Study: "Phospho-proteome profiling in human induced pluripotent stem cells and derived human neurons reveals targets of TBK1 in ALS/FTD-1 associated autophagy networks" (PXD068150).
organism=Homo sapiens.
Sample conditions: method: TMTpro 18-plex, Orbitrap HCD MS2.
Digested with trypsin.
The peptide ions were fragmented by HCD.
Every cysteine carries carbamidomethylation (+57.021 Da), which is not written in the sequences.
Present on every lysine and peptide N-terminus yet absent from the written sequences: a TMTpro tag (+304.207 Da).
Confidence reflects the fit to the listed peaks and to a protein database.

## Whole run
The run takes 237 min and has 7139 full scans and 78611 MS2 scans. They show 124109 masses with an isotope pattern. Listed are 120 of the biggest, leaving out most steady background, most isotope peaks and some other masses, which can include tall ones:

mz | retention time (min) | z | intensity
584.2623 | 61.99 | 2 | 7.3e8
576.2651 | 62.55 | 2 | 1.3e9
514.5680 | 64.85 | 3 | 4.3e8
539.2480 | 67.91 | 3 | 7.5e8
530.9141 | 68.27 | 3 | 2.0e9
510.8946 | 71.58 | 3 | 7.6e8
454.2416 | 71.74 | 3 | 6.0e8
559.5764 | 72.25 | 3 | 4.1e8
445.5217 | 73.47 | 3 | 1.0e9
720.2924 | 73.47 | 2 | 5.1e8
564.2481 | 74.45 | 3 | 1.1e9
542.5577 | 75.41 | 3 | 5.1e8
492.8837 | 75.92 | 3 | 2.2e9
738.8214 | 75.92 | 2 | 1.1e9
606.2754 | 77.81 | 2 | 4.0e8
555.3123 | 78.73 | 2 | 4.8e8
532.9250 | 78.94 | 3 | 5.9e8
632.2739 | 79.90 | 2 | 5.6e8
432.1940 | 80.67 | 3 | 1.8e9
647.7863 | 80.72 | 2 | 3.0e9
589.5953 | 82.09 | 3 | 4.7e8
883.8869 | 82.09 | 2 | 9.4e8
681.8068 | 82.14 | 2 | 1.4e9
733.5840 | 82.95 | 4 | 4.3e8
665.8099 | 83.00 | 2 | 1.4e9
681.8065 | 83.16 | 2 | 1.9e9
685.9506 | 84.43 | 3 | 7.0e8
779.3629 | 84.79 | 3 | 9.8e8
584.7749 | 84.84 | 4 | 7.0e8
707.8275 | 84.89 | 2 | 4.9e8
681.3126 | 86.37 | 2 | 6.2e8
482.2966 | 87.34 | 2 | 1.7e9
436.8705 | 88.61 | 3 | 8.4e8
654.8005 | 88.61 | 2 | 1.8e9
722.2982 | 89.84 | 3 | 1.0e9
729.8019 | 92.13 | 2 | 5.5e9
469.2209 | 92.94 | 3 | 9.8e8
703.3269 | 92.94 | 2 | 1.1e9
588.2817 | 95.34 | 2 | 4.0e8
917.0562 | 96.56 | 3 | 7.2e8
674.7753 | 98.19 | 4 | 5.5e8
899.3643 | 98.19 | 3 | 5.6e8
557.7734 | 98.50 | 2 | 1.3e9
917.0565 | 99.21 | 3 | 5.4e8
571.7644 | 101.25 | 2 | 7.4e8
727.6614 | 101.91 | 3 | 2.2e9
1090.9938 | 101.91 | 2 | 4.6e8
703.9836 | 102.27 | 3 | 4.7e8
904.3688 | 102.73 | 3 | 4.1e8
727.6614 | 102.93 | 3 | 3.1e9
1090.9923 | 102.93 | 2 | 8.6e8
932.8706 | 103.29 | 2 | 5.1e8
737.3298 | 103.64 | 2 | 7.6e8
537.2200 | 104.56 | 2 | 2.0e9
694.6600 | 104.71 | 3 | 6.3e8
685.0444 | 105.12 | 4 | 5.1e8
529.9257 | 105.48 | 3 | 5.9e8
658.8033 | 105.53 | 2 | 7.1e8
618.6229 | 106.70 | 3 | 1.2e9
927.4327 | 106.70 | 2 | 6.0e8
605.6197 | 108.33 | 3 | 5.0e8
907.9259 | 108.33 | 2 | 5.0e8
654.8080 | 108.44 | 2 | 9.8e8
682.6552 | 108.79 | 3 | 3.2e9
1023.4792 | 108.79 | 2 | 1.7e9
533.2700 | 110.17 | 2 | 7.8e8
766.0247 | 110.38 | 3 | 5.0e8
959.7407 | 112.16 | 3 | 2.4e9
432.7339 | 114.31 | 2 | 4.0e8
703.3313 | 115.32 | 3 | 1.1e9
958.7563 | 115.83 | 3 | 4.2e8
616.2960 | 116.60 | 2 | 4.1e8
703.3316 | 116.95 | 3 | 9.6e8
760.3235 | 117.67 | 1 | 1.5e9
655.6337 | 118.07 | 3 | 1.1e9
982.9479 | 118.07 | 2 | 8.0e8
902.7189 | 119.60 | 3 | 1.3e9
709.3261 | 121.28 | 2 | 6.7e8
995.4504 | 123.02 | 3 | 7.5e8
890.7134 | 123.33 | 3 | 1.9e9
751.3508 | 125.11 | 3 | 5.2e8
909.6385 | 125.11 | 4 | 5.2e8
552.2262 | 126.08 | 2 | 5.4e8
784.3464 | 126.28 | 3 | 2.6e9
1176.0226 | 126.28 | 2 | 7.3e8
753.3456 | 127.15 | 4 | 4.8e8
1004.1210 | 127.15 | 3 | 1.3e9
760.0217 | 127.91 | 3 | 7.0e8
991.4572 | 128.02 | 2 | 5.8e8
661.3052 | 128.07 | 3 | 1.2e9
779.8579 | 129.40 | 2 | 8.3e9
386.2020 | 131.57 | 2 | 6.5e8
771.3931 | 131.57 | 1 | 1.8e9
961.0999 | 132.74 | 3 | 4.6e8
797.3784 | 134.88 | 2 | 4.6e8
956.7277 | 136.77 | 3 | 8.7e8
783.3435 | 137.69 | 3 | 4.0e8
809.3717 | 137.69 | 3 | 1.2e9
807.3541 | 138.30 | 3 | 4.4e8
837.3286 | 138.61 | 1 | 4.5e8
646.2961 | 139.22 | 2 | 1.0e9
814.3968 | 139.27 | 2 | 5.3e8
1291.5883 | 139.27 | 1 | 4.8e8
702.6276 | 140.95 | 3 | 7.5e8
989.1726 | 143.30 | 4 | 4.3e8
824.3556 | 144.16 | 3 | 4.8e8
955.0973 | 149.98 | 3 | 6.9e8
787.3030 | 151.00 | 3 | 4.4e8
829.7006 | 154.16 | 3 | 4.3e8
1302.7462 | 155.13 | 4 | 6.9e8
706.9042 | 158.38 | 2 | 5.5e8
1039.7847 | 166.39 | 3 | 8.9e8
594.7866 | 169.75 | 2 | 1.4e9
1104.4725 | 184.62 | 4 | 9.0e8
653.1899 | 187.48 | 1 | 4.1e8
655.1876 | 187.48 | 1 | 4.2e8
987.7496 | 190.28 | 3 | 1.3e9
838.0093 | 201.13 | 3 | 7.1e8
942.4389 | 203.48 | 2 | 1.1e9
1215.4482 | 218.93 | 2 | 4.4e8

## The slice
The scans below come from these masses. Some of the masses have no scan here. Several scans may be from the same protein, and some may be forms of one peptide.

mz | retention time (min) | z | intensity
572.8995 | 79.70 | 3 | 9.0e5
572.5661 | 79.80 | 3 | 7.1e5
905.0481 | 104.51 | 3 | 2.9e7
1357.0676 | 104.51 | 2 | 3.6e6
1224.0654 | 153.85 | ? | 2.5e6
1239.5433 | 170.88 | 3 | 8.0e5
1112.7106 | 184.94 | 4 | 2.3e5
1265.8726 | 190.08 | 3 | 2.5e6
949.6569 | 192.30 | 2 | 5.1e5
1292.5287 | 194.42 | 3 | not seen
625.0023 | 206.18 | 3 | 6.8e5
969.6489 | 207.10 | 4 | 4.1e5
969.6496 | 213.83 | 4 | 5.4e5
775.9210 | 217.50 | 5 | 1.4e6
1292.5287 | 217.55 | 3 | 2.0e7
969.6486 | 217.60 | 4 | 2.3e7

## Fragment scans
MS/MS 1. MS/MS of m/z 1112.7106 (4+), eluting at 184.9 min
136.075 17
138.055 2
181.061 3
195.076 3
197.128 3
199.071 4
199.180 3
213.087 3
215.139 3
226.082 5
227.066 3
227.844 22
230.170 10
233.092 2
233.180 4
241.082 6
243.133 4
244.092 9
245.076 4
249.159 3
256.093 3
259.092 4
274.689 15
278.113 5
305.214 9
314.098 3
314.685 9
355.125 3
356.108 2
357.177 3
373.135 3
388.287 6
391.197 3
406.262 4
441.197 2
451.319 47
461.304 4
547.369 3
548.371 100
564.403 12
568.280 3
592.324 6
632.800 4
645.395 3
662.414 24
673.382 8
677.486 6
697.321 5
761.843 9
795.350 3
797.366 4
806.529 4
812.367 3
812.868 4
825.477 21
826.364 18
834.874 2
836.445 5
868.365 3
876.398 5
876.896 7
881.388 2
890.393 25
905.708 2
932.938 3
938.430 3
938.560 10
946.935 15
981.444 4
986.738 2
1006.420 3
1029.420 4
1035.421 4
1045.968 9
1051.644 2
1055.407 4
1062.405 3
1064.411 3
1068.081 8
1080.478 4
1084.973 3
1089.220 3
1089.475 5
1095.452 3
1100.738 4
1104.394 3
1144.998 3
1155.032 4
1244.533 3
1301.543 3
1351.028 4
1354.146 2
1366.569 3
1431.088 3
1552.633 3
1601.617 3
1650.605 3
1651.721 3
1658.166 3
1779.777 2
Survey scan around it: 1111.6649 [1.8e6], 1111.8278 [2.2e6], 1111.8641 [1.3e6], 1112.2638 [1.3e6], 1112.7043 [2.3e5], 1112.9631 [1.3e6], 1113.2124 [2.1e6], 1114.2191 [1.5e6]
Matched peaks: [(451.319, "y1 +K"), (548.371, "y2 +P"), (274.689, "y2^2"), (662.414, "y3 +N"), (825.477, "y4 +Y"), (938.560, "y5 +I"), (1051.644, "y6 +I"), (406.262, "b1 +T"), (592.324, "b3 +GE"), (568.280, "b7^2"), (632.800, "b8^2 +E"), (697.321, "b9^2 +E"), (761.843, "b10^2 +E"), (1651.721, "b11 +E"), (826.364, "b11^2"), (1779.777, "b12 +Q"), (890.393, "b12^2"), (946.935, "b13^2 +I"), (881.388, "b12-H2O^2"), (938.430, "b13-NH3^2"), (981.444, "b14-H3PO4^2"), (1045.968, "b15-H3PO4^2"), (215.139, "int(EI-CO)"), (226.082, "int(EN-H2O)"), (227.066, "int(ED-H2O)"), (241.082, "int(EE-H2O)"), (243.133, "int(EI)"), (244.092, "int(EN)"), (245.076, "int(ED)"), (259.092, "int(EE)"), (278.113, "int(YN)"), (355.125, "int(EEN-H2O)"), (357.177, "int(NEI)"), (373.135, "int(EEN)"), (391.197, "int(IYN)"), (136.075, "imm. Y"), (305.214, "whole tag")]
Proposed sequence: TGEEREEEEEEQIS(+79.97)ES(+79.97)ES(+79.97)EDEENEIIYNPK
Assignment confidence: 0.95

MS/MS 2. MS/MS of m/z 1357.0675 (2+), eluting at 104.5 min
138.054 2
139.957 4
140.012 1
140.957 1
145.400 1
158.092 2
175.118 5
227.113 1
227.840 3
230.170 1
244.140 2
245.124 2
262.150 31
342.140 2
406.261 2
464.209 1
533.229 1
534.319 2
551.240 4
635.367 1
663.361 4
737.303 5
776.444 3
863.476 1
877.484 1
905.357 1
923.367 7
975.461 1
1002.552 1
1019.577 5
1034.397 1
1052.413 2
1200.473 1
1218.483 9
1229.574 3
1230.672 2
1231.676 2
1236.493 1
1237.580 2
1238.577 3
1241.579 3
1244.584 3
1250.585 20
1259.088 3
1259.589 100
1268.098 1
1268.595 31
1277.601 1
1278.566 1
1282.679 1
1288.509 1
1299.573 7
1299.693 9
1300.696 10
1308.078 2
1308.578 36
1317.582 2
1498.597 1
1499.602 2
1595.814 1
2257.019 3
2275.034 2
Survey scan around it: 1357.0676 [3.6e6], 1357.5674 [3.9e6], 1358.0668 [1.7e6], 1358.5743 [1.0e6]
Matched peaks: [(175.118, "y1 +R"), (262.150, "y2 +S"), (464.209, "y4 +SD"), (551.240, "y5 +S"), (737.303, "y7 +GE"), (923.367, "y9 +GE"), (1052.413, "y10 +E"), (406.261, "b1 +T"), (534.319, "b2 +Q"), (663.361, "b3 +E"), (776.444, "b4 +I"), (863.476, "b5 +S"), (1019.577, "b6 +R"), (1230.672, "b8 +PN"), (158.092, "y1-NH3"), (244.140, "y2-H2O"), (245.124, "y2-NH3"), (533.229, "y5-H2O"), (905.357, "y9-H2O"), (1034.397, "y10-H2O"), (1218.483, "y12-H3PO4"), (1002.552, "b6-NH3"), (1299.693, "b9-H3PO4"), (635.367, "a3"), (1308.078, "precursor-H3PO4^2"), (1231.676, "b8 13C"), (1300.696, "b9-H3PO4 13C")]
Proposed sequence: TQEISRPNS(+79.97)PS(+79.97)EGEGESSDSR
Assignment confidence: 0.99

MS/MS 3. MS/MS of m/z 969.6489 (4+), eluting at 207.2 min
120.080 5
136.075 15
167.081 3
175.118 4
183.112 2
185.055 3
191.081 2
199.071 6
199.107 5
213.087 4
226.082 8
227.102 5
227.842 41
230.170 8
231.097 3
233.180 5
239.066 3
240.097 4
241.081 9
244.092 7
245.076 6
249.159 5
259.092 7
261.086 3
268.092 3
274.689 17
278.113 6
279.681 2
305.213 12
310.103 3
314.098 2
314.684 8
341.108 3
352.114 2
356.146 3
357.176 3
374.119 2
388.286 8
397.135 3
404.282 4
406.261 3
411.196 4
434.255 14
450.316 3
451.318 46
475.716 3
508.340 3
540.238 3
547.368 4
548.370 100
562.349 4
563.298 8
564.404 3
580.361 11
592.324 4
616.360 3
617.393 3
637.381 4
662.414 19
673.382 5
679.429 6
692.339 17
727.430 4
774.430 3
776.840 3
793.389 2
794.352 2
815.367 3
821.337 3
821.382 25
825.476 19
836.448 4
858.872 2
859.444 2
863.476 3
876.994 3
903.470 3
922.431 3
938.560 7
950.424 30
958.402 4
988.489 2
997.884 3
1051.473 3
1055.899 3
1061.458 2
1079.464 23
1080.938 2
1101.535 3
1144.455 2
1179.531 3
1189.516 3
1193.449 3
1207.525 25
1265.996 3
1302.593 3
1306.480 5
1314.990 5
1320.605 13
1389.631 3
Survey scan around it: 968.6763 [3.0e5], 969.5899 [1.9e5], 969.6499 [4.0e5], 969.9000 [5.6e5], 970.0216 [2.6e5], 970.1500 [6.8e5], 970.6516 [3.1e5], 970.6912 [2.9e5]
Relative to scan 1, the neutral mass is about 572.25 Da lighter. Recurring here: scan 1's y1, y2, y2^2, y3, y4 and y5. Shifted by that mass: scan 1's b11 to 1079.464 (b6 here), b12 to 1207.525 (b7 here).
Matched peaks: [(451.318, "y1 +K"), (548.370, "y2 +P"), (274.689, "y2^2"), (662.414, "y3 +N"), (825.476, "y4 +Y"), (938.560, "y5 +I"), (434.255, "b1 +E"), (563.298, "b2 +E"), (692.339, "b3 +E"), (821.382, "b4 +E"), (950.424, "b5 +E"), (1079.464, "b6 +E"), (1207.525, "b7 +Q"), (1320.605, "b8 +I"), (1061.458, "b6-H2O"), (1189.516, "b7-H2O"), (1302.593, "b8-H2O"), (1389.631, "b9-H3PO4"), (406.261, "a1"), (793.389, "a4"), (922.431, "a5"), (1051.473, "a6"), (1179.531, "a7"), (226.082, "int(EN-H2O)"), (231.097, "int(EE-CO)"), (241.081, "int(EE-H2O)"), (244.092, "int(EN)"), (245.076, "int(ED)"), (259.092, "int(EE)"), (278.113, "int(YN)"), (357.176, "int(NEI)"), (374.119, "int(EDE)"), (136.075, "imm. Y"), (305.213, "whole tag")]
Proposed sequence: EEEEEEQIS(+79.97)ES(+79.97)ES(+79.97)EDEENEIIYNPK
Assignment confidence: 0.80

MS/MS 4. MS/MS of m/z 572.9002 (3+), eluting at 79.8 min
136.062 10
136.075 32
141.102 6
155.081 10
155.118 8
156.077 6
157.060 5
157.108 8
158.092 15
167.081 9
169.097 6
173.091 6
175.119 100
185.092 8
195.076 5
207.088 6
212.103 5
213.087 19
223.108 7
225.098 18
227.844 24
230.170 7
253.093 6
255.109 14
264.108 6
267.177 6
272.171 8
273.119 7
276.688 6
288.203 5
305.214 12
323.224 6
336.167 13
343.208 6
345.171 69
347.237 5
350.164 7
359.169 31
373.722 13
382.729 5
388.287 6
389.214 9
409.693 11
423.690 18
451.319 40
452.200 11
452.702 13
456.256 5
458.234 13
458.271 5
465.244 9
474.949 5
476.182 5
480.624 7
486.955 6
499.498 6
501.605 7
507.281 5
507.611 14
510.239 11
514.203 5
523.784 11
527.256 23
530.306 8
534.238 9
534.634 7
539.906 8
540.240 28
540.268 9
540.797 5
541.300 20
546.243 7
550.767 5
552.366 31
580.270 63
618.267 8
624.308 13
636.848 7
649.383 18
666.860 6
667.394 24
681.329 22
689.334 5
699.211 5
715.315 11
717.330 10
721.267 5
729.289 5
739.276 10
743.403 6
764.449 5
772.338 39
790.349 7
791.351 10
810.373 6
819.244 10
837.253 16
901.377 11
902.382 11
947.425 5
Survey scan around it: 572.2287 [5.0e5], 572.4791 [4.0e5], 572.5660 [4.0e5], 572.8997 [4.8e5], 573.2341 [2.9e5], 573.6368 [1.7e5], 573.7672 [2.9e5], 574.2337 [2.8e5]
Matched peaks: [(175.119, "y1 +R"), (389.214, "y3 +VD"), (465.244, "b1 +C"), (580.270, "b2 +D"), (717.330, "b3 +H"), (359.169, "b3^2"), (423.690, "b4^2 +E"), (452.200, "b5^2 +G"), (157.108, "y1-H2O"), (158.092, "y1-NH3"), (273.119, "y2-NH3"), (458.234, "y4-H3PO4"), (618.267, "y5-H3PO4"), (699.211, "y5-NH3"), (715.315, "y6-H3PO4"), (772.338, "y7-H3PO4"), (901.377, "y8-H3PO4"), (350.164, "b3-H2O^2"), (689.334, "a3"), (539.906, "precursor-H3PO4^3"), (305.214, "whole tag"), (452.702, "b5^2 13C"), (540.240, "precursor-H3PO4^3 13C"), (902.382, "y8-H3PO4 13C")]
Proposed sequence: CDHEGPCS(+79.97)VDR at M+1
Assignment confidence: 0.99

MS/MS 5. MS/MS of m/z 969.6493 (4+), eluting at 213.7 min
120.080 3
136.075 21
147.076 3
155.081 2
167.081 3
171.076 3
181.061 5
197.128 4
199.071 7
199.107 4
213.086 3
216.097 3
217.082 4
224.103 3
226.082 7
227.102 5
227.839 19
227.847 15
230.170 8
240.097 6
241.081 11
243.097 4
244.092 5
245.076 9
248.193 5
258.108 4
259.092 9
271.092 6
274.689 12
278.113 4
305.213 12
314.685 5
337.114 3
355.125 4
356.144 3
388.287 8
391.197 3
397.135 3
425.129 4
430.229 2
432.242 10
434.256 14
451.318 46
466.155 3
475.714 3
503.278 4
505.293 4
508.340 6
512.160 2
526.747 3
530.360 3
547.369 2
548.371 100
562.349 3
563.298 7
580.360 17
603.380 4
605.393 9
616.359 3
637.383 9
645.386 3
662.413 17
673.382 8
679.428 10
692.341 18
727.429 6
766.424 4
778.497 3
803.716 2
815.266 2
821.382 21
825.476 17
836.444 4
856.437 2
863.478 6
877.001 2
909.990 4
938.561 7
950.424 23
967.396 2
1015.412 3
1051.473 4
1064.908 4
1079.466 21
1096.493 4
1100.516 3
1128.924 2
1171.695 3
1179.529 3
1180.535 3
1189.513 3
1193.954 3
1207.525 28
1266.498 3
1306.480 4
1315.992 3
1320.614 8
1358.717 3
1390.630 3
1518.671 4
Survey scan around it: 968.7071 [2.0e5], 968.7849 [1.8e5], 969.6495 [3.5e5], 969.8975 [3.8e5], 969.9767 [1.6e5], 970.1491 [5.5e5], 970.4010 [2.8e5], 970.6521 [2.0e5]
Against scan 1, the neutral mass is about 572.25 Da lighter. Shared peaks include that scan's y1, y2, y2^2, y3, y4 and y5. Moved by the same mass: that scan's b11 to 1079.466 (b6 here), b12 to 1207.525 (b7 here).
Matched peaks: [(451.318, "y1 +K"), (548.371, "y2 +P"), (274.689, "y2^2"), (662.413, "y3 +N"), (825.476, "y4 +Y"), (938.561, "y5 +I"), (434.256, "b1 +E"), (563.298, "b2 +E"), (692.341, "b3 +E"), (821.382, "b4 +E"), (950.424, "b5 +E"), (1079.466, "b6 +E"), (1207.525, "b7 +Q"), (1320.614, "b8 +I"), (530.360, "y2-H2O"), (645.386, "y3-NH3"), (1189.513, "b7-H2O"), (1518.671, "b10-H3PO4"), (1051.473, "a6"), (1179.529, "a7"), (216.097, "int(EN-CO)"), (217.082, "int(ED-CO)"), (226.082, "int(EN-H2O)"), (240.097, "int(EQ-H2O)"), (241.081, "int(EE-H2O)"), (244.092, "int(EN)"), (245.076, "int(ED)"), (258.108, "int(EQ)"), (259.092, "int(EE)"), (278.113, "int(YN)"), (391.197, "int(IYN)"), (136.075, "imm. Y"), (305.213, "whole tag"), (1180.535, "a7 13C")]
Proposed sequence: EEEEEEQIS(+79.97)ES(+79.97)ES(+79.97)EDEENEIIYNPK
Assignment confidence: 0.90

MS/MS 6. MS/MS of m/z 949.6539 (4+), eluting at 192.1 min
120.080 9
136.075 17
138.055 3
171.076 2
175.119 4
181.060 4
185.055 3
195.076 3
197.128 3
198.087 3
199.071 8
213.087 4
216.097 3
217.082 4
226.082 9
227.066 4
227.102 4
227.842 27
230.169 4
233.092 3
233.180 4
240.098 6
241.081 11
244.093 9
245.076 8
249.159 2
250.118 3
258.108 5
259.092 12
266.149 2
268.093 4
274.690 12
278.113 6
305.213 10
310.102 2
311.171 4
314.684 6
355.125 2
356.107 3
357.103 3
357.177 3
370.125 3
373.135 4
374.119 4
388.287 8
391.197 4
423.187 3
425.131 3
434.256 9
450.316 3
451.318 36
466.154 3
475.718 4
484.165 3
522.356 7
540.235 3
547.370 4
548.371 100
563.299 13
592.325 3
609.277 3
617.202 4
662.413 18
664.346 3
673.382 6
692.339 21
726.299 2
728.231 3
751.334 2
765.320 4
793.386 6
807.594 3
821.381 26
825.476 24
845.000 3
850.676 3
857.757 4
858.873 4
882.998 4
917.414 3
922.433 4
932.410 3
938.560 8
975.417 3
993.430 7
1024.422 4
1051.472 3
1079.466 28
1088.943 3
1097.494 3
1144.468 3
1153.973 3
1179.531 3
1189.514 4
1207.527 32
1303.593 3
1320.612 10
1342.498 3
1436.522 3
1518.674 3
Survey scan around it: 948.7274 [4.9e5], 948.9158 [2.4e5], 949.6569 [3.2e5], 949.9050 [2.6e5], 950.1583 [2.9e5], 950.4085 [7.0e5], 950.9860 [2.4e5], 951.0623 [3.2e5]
Matched peaks: [(451.318, "y1 +K"), (548.371, "y2 +P"), (274.690, "y2^2"), (662.413, "y3 +N"), (825.476, "y4 +Y"), (938.560, "y5 +I"), (434.256, "b1 +E"), (563.299, "b2 +E"), (692.339, "b3 +E"), (821.381, "b4 +E"), (1079.466, "b6 +EE"), (1207.527, "b7 +Q"), (1320.612, "b8 +I"), (932.410, "b5-H2O"), (1189.514, "b7-H2O"), (1303.593, "b8-NH3"), (1518.674, "b10-H3PO4"), (664.346, "a3"), (793.386, "a4"), (1051.472, "a6"), (1179.531, "a7"), (199.071, "int(ES-H2O)"), (216.097, "int(EN-CO)"), (217.082, "int(ES)"), (226.082, "int(EN-H2O)"), (227.066, "int(ED-H2O)"), (240.098, "int(EQ-H2O)"), (241.081, "int(EE-H2O)"), (244.093, "int(EN)"), (245.076, "int(ED)"), (250.118, "int(YN-CO)"), (258.108, "int(EQ)"), (259.092, "int(EE)"), (278.113, "int(YN)"), (355.125, "int(EEN-H2O)"), (356.107, "int(EDE-H2O)"), (357.177, "int(NEI)"), (373.135, "int(EEN)"), (374.119, "int(EDE)"), (391.197, "int(IYN)"), (136.075, "imm. Y"), (305.213, "whole tag")]
Proposed sequence: EEEEEEQIS(+79.97)ES(+79.97)ESEDEENEIIYNPK
Assignment confidence: 0.35
Other possibilities: EEEEEEQIS(+79.97)ESES(+79.97)EDEENEIIYNPK (confidence 0.35); EEEEEEQISES(+79.97)ES(+79.97)EDEENEIIYNPK (confidence 0.25)
The site of the modification is ambiguous.

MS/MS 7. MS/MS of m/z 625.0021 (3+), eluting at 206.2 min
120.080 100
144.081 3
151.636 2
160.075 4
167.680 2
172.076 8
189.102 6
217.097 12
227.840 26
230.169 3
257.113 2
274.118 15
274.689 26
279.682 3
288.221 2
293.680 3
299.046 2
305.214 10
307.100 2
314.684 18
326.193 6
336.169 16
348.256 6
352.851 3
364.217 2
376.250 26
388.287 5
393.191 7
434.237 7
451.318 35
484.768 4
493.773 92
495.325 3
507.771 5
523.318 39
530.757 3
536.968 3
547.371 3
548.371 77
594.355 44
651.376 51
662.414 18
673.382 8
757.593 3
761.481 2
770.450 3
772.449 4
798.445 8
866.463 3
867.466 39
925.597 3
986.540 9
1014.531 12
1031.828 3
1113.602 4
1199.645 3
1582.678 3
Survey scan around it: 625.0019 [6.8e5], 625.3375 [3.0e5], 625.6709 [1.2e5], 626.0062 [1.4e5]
Matched peaks: [(451.318, "y1 +K"), (548.371, "y2 +P"), (274.689, "y2^2"), (662.414, "y3 +N"), (761.481, "y4 +V"), (376.250, "b1 +A"), (523.318, "b2 +F"), (594.355, "b3 +A"), (651.376, "b4 +G"), (798.445, "b5 +F"), (867.466, "b6-H3PO4"), (1014.531, "b7-H3PO4"), (1113.602, "b8-H3PO4"), (348.256, "a1"), (495.325, "a2"), (770.450, "a5"), (120.080, "imm. F"), (305.214, "whole tag")]
Proposed sequence: AFAGFS(+79.97)FVNPK
Assignment confidence: 0.99

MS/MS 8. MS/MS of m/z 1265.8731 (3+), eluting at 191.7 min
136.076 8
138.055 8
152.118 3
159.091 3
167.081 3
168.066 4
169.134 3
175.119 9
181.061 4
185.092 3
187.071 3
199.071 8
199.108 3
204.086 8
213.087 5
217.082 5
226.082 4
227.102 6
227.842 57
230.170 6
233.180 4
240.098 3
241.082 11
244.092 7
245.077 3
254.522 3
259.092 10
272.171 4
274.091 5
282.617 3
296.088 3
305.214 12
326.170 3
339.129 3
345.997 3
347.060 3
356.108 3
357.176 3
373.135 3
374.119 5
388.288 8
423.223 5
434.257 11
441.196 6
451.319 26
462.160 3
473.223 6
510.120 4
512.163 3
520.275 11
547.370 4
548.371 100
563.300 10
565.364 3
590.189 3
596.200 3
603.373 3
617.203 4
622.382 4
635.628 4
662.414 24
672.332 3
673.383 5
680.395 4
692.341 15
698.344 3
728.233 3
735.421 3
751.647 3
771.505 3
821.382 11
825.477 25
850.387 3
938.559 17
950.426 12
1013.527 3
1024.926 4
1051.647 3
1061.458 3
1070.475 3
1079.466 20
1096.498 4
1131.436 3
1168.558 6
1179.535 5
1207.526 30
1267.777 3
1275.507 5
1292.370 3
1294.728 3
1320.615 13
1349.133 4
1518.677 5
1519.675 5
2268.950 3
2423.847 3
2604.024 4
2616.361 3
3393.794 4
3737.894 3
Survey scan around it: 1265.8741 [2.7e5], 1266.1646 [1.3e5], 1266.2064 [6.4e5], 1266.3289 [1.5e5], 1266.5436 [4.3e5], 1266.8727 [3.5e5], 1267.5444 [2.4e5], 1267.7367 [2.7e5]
Matched peaks: [(451.319, "y1 +K"), (548.371, "y2 +P"), (662.414, "y3 +N"), (825.477, "y4 +Y"), (938.559, "y5 +I"), (1051.647, "y6 +I"), (1294.728, "y8 +NE"), (434.257, "b1 +E"), (563.300, "b2 +E"), (692.341, "b3 +E"), (821.382, "b4 +E"), (950.426, "b5 +E"), (1079.466, "b6 +E"), (1207.526, "b7 +Q"), (1320.615, "b8 +I"), (1061.458, "b6-H2O"), (1518.677, "b10-H3PO4"), (1179.535, "a7"), (199.071, "int(ES-H2O)"), (217.082, "int(ES)"), (226.082, "int(EN-H2O)"), (241.082, "int(EE-H2O)"), (244.092, "int(EN)"), (245.077, "int(ED)"), (259.092, "int(EE)"), (356.108, "int(EDE-H2O)"), (357.176, "int(NEI)"), (373.135, "int(EEN)"), (374.119, "int(EDE)"), (136.076, "imm. Y"), (305.214, "whole tag"), (1519.675, "b10-H3PO4 13C")]
Proposed sequence: EEEEEEQIS(+79.97)ESES(+79.97)EDEENEIIYNPK
Assignment confidence: 0.35
Other possibilities: EEEEEEQIS(+79.97)ES(+79.97)ESEDEENEIIYNPK (confidence 0.35); EEEEEEQISES(+79.97)ES(+79.97)EDEENEIIYNPK (confidence 0.25)
The site of the modification is ambiguous.

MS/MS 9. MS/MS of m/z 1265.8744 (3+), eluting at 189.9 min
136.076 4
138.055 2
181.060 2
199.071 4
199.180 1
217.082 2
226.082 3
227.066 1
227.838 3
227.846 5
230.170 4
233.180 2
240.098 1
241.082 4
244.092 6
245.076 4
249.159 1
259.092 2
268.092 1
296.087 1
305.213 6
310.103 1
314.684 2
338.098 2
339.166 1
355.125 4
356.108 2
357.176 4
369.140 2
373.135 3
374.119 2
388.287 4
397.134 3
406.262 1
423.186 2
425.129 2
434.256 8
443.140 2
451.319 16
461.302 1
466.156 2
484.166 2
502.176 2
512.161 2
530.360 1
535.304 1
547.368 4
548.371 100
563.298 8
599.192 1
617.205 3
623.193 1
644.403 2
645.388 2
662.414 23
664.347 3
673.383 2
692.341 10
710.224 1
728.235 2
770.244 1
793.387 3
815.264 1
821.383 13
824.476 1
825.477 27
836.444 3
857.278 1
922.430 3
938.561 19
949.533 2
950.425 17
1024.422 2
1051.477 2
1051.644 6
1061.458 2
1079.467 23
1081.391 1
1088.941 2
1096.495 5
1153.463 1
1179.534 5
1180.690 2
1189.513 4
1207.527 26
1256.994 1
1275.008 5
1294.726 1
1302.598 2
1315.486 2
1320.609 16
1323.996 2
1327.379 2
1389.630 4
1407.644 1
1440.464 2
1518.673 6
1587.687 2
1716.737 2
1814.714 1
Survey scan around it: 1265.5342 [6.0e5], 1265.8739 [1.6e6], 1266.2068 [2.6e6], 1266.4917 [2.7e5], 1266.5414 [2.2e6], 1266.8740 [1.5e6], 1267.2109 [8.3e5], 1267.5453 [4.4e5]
Matched peaks: [(451.319, "y1 +K"), (548.371, "y2 +P"), (662.414, "y3 +N"), (825.477, "y4 +Y"), (938.561, "y5 +I"), (1051.644, "y6 +I"), (1180.690, "y7 +E"), (1294.726, "y8 +N"), (434.256, "b1 +E"), (563.298, "b2 +E"), (692.341, "b3 +E"), (821.383, "b4 +E"), (950.425, "b5 +E"), (1079.467, "b6 +E"), (1207.527, "b7 +Q"), (1320.609, "b8 +I"), (530.360, "y2-H2O"), (644.403, "y3-H2O"), (645.388, "y3-NH3"), (1061.458, "b6-H2O"), (1189.513, "b7-H2O"), (1302.598, "b8-H2O"), (1389.630, "b9-H3PO4"), (1518.673, "b10-H3PO4"), (1814.714, "b12-H3PO4"), (406.262, "a1"), (535.304, "a2"), (664.347, "a3"), (793.387, "a4"), (922.430, "a5"), (1051.477, "a6"), (1179.534, "a7"), (199.071, "int(ES-H2O)"), (217.082, "int(ES)"), (226.082, "int(EN-H2O)"), (227.066, "int(ED-H2O)"), (241.082, "int(EE-H2O)"), (244.092, "int(EN)"), (245.076, "int(ED)"), (259.092, "int(EE)"), (339.166, "int(NEI-H2O)"), (355.125, "int(EEN-H2O)"), (356.108, "int(EDE-H2O)"), (357.176, "int(NEI)"), (373.135, "int(EEN)"), (374.119, "int(EDE)"), (502.176, "int(EENE)"), (136.076, "imm. Y"), (305.213, "whole tag")]
Proposed sequence: EEEEEEQIS(+79.97)ES(+79.97)ESEDEENEIIYNPK
Assignment confidence: 0.45
Other possibilities: EEEEEEQISES(+79.97)ES(+79.97)EDEENEIIYNPK (confidence 0.40); EEEEEEQIS(+79.97)ESES(+79.97)EDEENEIIYNPK (confidence 0.15)
The site of the modification is ambiguous.

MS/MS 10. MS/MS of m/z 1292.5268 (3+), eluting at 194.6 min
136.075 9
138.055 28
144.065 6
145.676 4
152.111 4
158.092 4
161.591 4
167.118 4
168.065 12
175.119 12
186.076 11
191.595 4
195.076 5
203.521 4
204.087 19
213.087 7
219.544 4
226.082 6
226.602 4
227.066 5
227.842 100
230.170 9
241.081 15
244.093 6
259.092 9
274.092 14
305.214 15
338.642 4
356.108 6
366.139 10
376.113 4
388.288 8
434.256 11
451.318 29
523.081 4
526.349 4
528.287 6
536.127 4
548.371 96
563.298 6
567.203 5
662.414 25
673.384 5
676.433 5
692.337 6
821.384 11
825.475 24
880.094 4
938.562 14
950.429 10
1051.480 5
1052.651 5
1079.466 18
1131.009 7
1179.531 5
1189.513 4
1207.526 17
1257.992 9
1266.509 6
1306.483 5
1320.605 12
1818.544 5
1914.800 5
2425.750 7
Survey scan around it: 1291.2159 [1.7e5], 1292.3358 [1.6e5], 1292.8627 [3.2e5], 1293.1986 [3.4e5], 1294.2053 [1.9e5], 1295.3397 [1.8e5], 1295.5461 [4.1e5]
Same neutral mass as scan 5, at another charge, but 19 min earlier. The peaks in common include that scan's b6, b7, b8, y1, y2, y3, y4 and y5.
Matched peaks: [(451.318, "y1 +K"), (548.371, "y2 +P"), (662.414, "y3 +N"), (825.475, "y4 +Y"), (938.562, "y5 +I"), (434.256, "b1 +E"), (563.298, "b2 +E"), (692.337, "b3 +E"), (821.384, "b4 +E"), (950.429, "b5 +E"), (1079.466, "b6 +E"), (1207.526, "b7 +Q"), (1320.605, "b8 +I"), (1189.513, "b7-H2O"), (1179.531, "a7"), (136.075, "imm. Y"), (305.214, "whole tag")]
Proposed sequence: EEEEEEQIS(+79.97)ES(+79.97)ES(+79.97)EDEENEIIYNPK
Assignment confidence: 0.85

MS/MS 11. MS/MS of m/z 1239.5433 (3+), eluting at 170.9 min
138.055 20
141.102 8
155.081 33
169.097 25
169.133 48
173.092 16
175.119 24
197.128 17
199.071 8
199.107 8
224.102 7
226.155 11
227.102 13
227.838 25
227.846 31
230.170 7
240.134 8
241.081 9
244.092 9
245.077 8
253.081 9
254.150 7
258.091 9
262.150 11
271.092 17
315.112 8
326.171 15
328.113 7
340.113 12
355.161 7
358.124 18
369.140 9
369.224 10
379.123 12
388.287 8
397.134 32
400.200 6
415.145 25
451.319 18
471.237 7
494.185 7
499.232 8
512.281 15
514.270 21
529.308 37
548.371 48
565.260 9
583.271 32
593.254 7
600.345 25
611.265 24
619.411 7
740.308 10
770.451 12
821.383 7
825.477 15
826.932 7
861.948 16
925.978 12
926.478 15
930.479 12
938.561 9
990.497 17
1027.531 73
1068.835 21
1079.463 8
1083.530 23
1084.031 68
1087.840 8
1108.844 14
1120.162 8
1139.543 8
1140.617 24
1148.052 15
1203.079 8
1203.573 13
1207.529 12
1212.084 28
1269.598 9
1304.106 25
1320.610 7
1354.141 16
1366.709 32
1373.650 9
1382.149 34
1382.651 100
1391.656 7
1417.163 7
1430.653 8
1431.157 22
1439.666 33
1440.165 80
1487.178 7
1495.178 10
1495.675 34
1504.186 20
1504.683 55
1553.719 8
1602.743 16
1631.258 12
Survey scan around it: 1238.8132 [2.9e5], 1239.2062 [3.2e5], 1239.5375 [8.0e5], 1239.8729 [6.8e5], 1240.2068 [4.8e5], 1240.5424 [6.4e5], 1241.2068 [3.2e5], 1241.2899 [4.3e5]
Relative to scan 10, the neutral mass is about 158.95 Da lighter. Recurring here: scan 10's b4, b6, b7, b8, y1, y2, y4 and y5.
Matched peaks: [(451.319, "y1 +K"), (548.371, "y2 +P"), (825.477, "y4 +YN"), (938.561, "y5 +I"), (821.383, "b4"), (1079.463, "b6 +EE"), (1207.529, "b7 +Q"), (1320.610, "b8 +I")]
Proposed sequence: EEEEEEQISES(+79.97)ESEDEEN(+0.98)EIIYNPK
Assignment confidence: 0.60

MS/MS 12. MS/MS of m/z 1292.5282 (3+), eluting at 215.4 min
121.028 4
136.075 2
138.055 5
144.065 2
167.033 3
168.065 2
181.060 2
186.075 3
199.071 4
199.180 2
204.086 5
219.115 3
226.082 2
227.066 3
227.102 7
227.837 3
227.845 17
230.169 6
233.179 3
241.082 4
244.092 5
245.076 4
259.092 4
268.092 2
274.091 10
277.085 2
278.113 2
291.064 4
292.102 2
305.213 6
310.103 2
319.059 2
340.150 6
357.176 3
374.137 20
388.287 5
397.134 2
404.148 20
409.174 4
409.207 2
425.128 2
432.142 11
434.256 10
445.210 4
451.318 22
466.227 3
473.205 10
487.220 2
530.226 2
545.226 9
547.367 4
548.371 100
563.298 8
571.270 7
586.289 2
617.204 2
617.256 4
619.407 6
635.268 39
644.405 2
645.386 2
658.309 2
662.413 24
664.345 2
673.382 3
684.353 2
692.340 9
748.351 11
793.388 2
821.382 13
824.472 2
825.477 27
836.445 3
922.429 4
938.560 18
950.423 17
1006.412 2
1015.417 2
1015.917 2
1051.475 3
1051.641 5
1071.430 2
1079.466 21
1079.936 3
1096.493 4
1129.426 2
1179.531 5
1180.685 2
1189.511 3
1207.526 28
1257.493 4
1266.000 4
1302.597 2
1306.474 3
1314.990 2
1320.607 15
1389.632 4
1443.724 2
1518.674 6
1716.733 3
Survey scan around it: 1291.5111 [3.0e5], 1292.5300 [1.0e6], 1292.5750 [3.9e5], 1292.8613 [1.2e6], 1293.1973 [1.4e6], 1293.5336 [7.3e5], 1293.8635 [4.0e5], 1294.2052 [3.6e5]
Same precursor as scan 10, but 21 min later. Shared peaks include that scan's b6, b7, b8, y1, y2, y3, y4 and y5.
Matched peaks: [(451.318, "y1 +K"), (548.371, "y2 +P"), (662.413, "y3 +N"), (825.477, "y4 +Y"), (938.560, "y5 +I"), (1051.641, "y6 +I"), (1180.685, "y7 +E"), (434.256, "b1 +E"), (563.298, "b2 +E"), (692.340, "b3 +E"), (821.382, "b4 +E"), (950.423, "b5 +E"), (1079.466, "b6 +E"), (1207.526, "b7 +Q"), (1320.607, "b8 +I"), (644.405, "y3-H2O"), (645.386, "y3-NH3"), (1189.511, "b7-H2O"), (1302.597, "b8-H2O"), (1389.632, "b9-H3PO4"), (1518.674, "b10-H3PO4"), (664.345, "a3"), (793.388, "a4"), (922.429, "a5"), (1051.475, "a6"), (1179.531, "a7"), (226.082, "int(EN-H2O)"), (227.066, "int(ED-H2O)"), (241.082, "int(EE-H2O)"), (244.092, "int(EN)"), (245.076, "int(ED)"), (259.092, "int(EE)"), (278.113, "int(YN)"), (357.176, "int(NEI)"), (136.075, "imm. Y"), (305.213, "whole tag")]
Proposed sequence: EEEEEEQIS(+79.97)ES(+79.97)ES(+79.97)EDEENEIIYNPK
Assignment confidence: 0.90

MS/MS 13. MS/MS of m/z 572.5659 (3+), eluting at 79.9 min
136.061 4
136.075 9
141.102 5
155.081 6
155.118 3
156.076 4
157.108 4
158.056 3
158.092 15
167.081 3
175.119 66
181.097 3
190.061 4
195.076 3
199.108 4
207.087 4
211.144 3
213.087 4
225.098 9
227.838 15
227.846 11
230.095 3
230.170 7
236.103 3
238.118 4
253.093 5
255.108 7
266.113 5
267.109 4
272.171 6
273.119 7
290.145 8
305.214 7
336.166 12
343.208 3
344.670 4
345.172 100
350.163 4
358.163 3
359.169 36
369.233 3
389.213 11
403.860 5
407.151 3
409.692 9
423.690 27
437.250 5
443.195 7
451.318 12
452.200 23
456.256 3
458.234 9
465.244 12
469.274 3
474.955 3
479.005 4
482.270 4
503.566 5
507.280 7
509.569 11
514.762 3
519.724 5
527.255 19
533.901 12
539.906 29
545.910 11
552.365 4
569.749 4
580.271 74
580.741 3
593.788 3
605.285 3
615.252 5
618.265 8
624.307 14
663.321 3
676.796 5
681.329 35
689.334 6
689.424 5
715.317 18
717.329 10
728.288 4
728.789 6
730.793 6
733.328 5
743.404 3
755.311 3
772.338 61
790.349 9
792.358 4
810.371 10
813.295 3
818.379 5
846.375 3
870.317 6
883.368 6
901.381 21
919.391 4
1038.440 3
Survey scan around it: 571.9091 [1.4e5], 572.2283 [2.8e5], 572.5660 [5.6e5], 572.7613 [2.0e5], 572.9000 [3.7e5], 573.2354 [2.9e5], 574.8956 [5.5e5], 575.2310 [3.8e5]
Matched peaks: [(175.119, "y1 +R"), (290.145, "y2 +D"), (389.213, "y3 +V"), (813.295, "y6 +PCS(+79.97)"), (407.151, "y6^2"), (870.317, "y7 +G"), (465.244, "b1 +C"), (580.271, "b2 +D"), (717.329, "b3 +H"), (359.169, "b3^2"), (846.375, "b4 +E"), (423.690, "b4^2"), (452.200, "b5^2 +G"), (580.741, "b7^2 +PC"), (157.108, "y1-H2O"), (158.092, "y1-NH3"), (273.119, "y2-NH3"), (458.234, "y4-H3PO4"), (618.265, "y5-H3PO4"), (715.317, "y6-H3PO4"), (358.163, "y6-H3PO4^2"), (772.338, "y7-H3PO4"), (901.381, "y8-H3PO4"), (1038.440, "y9-H3PO4"), (519.724, "y9-H3PO4^2"), (350.163, "b3-H2O^2"), (443.195, "b5-H2O^2"), (615.252, "b8-H3PO4^2"), (437.250, "a1"), (689.334, "a3"), (818.379, "a4"), (539.906, "precursor-H3PO4^3"), (155.081, "int(GP)"), (225.098, "int(DH-CO)"), (253.093, "int(DH)"), (267.109, "int(HE)"), (305.214, "whole tag")]
Proposed sequence: CDHEGPCS(+79.97)VDR
Assignment confidence: 0.99

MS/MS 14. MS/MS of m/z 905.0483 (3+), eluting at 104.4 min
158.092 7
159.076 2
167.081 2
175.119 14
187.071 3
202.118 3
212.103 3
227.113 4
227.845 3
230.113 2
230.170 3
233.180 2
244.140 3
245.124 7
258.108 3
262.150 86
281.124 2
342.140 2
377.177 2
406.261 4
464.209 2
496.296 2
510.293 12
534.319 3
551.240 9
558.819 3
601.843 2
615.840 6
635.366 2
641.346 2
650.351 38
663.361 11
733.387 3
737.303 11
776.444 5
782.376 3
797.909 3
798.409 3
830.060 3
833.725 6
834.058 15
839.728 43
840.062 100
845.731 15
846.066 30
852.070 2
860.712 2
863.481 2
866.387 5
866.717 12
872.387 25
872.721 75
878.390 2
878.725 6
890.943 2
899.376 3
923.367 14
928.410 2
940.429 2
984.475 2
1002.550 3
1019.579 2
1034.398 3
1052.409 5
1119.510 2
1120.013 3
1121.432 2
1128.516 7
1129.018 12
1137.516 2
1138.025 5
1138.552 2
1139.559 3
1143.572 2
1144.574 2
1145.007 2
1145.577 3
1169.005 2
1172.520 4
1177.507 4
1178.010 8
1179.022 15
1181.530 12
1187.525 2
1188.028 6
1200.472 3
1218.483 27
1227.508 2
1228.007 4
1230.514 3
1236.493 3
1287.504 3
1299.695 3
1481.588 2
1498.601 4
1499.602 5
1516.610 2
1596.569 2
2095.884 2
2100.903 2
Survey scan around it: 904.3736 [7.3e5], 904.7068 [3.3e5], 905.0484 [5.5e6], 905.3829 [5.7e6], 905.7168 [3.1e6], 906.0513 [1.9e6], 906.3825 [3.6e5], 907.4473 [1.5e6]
The same neutral mass as scan 2, in a different charge state and at about the same time. The peaks in common include that scan's b6, y1, y2, y4, y5, y7, y9 and y10.
Matched peaks: [(175.119, "y1 +R"), (262.150, "y2 +S"), (377.177, "y3 +D"), (464.209, "y4 +S"), (551.240, "y5 +S"), (737.303, "y7 +GE"), (923.367, "y9 +GE"), (1052.409, "y10 +E"), (406.261, "b1 +T"), (534.319, "b2 +Q"), (663.361, "b3 +E"), (776.444, "b4 +I"), (863.481, "b5 +S"), (1019.579, "b6 +R"), (510.293, "b6^2"), (558.819, "b7^2 +P"), (615.840, "b8^2 +N"), (158.092, "y1-NH3"), (244.140, "y2-H2O"), (245.124, "y2-NH3"), (1034.398, "y10-H2O"), (1121.432, "y11-H3PO4"), (1218.483, "y12-H3PO4"), (1596.569, "y15-H3PO4"), (1002.550, "b6-NH3"), (1299.695, "b9-H3PO4"), (650.351, "b9-H3PO4^2"), (782.376, "b11-H3PO4^2"), (1177.507, "b19-H3PO4^2"), (635.366, "a3"), (872.387, "precursor-H3PO4^3"), (899.376, "precursor-NH3^3"), (872.721, "precursor-H3PO4^3 13C"), (1178.010, "b19-H3PO4^2 13C")]
Proposed sequence: TQEISRPNS(+79.97)PS(+79.97)EGEGESSDSR
Assignment confidence: 0.99

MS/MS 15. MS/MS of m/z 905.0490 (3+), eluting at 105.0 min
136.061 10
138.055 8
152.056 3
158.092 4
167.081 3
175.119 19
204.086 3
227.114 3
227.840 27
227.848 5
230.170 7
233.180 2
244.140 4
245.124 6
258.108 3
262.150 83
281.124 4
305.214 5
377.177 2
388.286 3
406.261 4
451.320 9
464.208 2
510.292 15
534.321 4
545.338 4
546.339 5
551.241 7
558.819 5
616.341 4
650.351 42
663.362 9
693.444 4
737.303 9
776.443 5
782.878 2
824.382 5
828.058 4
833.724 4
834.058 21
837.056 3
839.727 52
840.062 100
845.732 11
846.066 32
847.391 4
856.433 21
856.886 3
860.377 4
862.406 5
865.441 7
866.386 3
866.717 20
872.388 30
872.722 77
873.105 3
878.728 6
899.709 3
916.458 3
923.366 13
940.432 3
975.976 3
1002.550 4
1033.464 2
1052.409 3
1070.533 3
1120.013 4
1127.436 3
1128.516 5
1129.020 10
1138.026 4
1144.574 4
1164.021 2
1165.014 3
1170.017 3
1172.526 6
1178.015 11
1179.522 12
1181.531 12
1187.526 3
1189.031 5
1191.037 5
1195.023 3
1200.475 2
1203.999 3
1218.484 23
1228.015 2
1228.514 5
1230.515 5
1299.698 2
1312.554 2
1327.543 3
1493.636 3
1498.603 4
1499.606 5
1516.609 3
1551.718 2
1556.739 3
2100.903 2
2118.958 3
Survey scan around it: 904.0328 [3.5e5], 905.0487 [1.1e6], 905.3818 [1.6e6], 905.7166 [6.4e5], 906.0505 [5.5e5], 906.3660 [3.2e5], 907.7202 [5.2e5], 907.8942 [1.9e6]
The same precursor as scan 14. Shared peaks include that scan's y1, y2, y3, y4, y5, y7, y9 and y10.
Matched peaks: [(175.119, "y1 +R"), (262.150, "y2 +S"), (377.177, "y3 +D"), (464.208, "y4 +S"), (551.241, "y5 +S"), (737.303, "y7 +GE"), (923.366, "y9 +GE"), (1052.409, "y10 +E"), (406.261, "b1 +T"), (534.321, "b2 +Q"), (663.362, "b3 +E"), (776.443, "b4 +I"), (510.292, "b6^2 +SR"), (558.819, "b7^2 +P"), (158.092, "y1-NH3"), (244.140, "y2-H2O"), (245.124, "y2-NH3"), (1218.484, "y12-H3PO4"), (1002.550, "b6-NH3"), (1299.698, "b9-H3PO4"), (650.351, "b9-H3PO4^2"), (872.388, "precursor-H3PO4^3"), (305.214, "whole tag"), (872.722, "precursor-H3PO4^3 13C")]
Proposed sequence: TQEISRPNS(+79.97)PS(+79.97)EGEGESSDSR
Assignment confidence: 0.99

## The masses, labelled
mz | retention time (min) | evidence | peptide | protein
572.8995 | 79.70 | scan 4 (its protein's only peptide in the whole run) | CDHEGPCS(+79.97)VDR at M+1 | RLF (rests on one peptide)
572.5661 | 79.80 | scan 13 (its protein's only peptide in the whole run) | CDHEGPCS(+79.97)VDR | RLF (rests on one peptide)
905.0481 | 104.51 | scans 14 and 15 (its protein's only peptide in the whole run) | TQEISRPNS(+79.97)PS(+79.97)EGEGESSDSR | RERE (rests on one peptide)
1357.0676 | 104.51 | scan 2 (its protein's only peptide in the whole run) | TQEISRPNS(+79.97)PS(+79.97)EGEGESSDSR | RERE (rests on one peptide)
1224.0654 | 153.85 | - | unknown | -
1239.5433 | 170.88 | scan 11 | EEEEEEQISES(+79.97)ESEDEEN(+0.98)EIIYNPK (uncertain) | SF3A3, if the peptide is right
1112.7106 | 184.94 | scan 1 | TGEEREEEEEEQIS(+79.97)ES(+79.97)ES(+79.97)EDEENEIIYNPK | SF3A3
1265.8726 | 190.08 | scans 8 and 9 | EEEEEEQIS(+79.97)ES(+79.97)ESEDEENEIIYNPK (site uncertain) | SF3A3
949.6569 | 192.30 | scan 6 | EEEEEEQIS(+79.97)ES(+79.97)ESEDEENEIIYNPK (site uncertain) | SF3A3
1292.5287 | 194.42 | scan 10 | EEEEEEQIS(+79.97)ES(+79.97)ES(+79.97)EDEENEIIYNPK | SF3A3
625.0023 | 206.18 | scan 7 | AFAGFS(+79.97)FVNPK | PRKCD
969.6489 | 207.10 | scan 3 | EEEEEEQIS(+79.97)ES(+79.97)ES(+79.97)EDEENEIIYNPK (uncertain) | SF3A3, if the peptide is right
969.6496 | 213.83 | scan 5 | EEEEEEQIS(+79.97)ES(+79.97)ES(+79.97)EDEENEIIYNPK | SF3A3
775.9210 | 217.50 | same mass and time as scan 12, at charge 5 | EEEEEEQIS(+79.97)ES(+79.97)ES(+79.97)EDEENEIIYNPK | SF3A3
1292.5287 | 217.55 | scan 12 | EEEEEEQIS(+79.97)ES(+79.97)ES(+79.97)EDEENEIIYNPK | SF3A3
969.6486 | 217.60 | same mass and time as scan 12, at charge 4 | EEEEEEQIS(+79.97)ES(+79.97)ES(+79.97)EDEENEIIYNPK | SF3A3

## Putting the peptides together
- Scans 1, 5, 6, 8, 9, 10 and 12: 2 peptides of Splicing factor 3A subunit 3 (SF3A3, Q12874). These scans cover residues 352-381 of its 501 residues. Scans 3 and 11 may belong here too.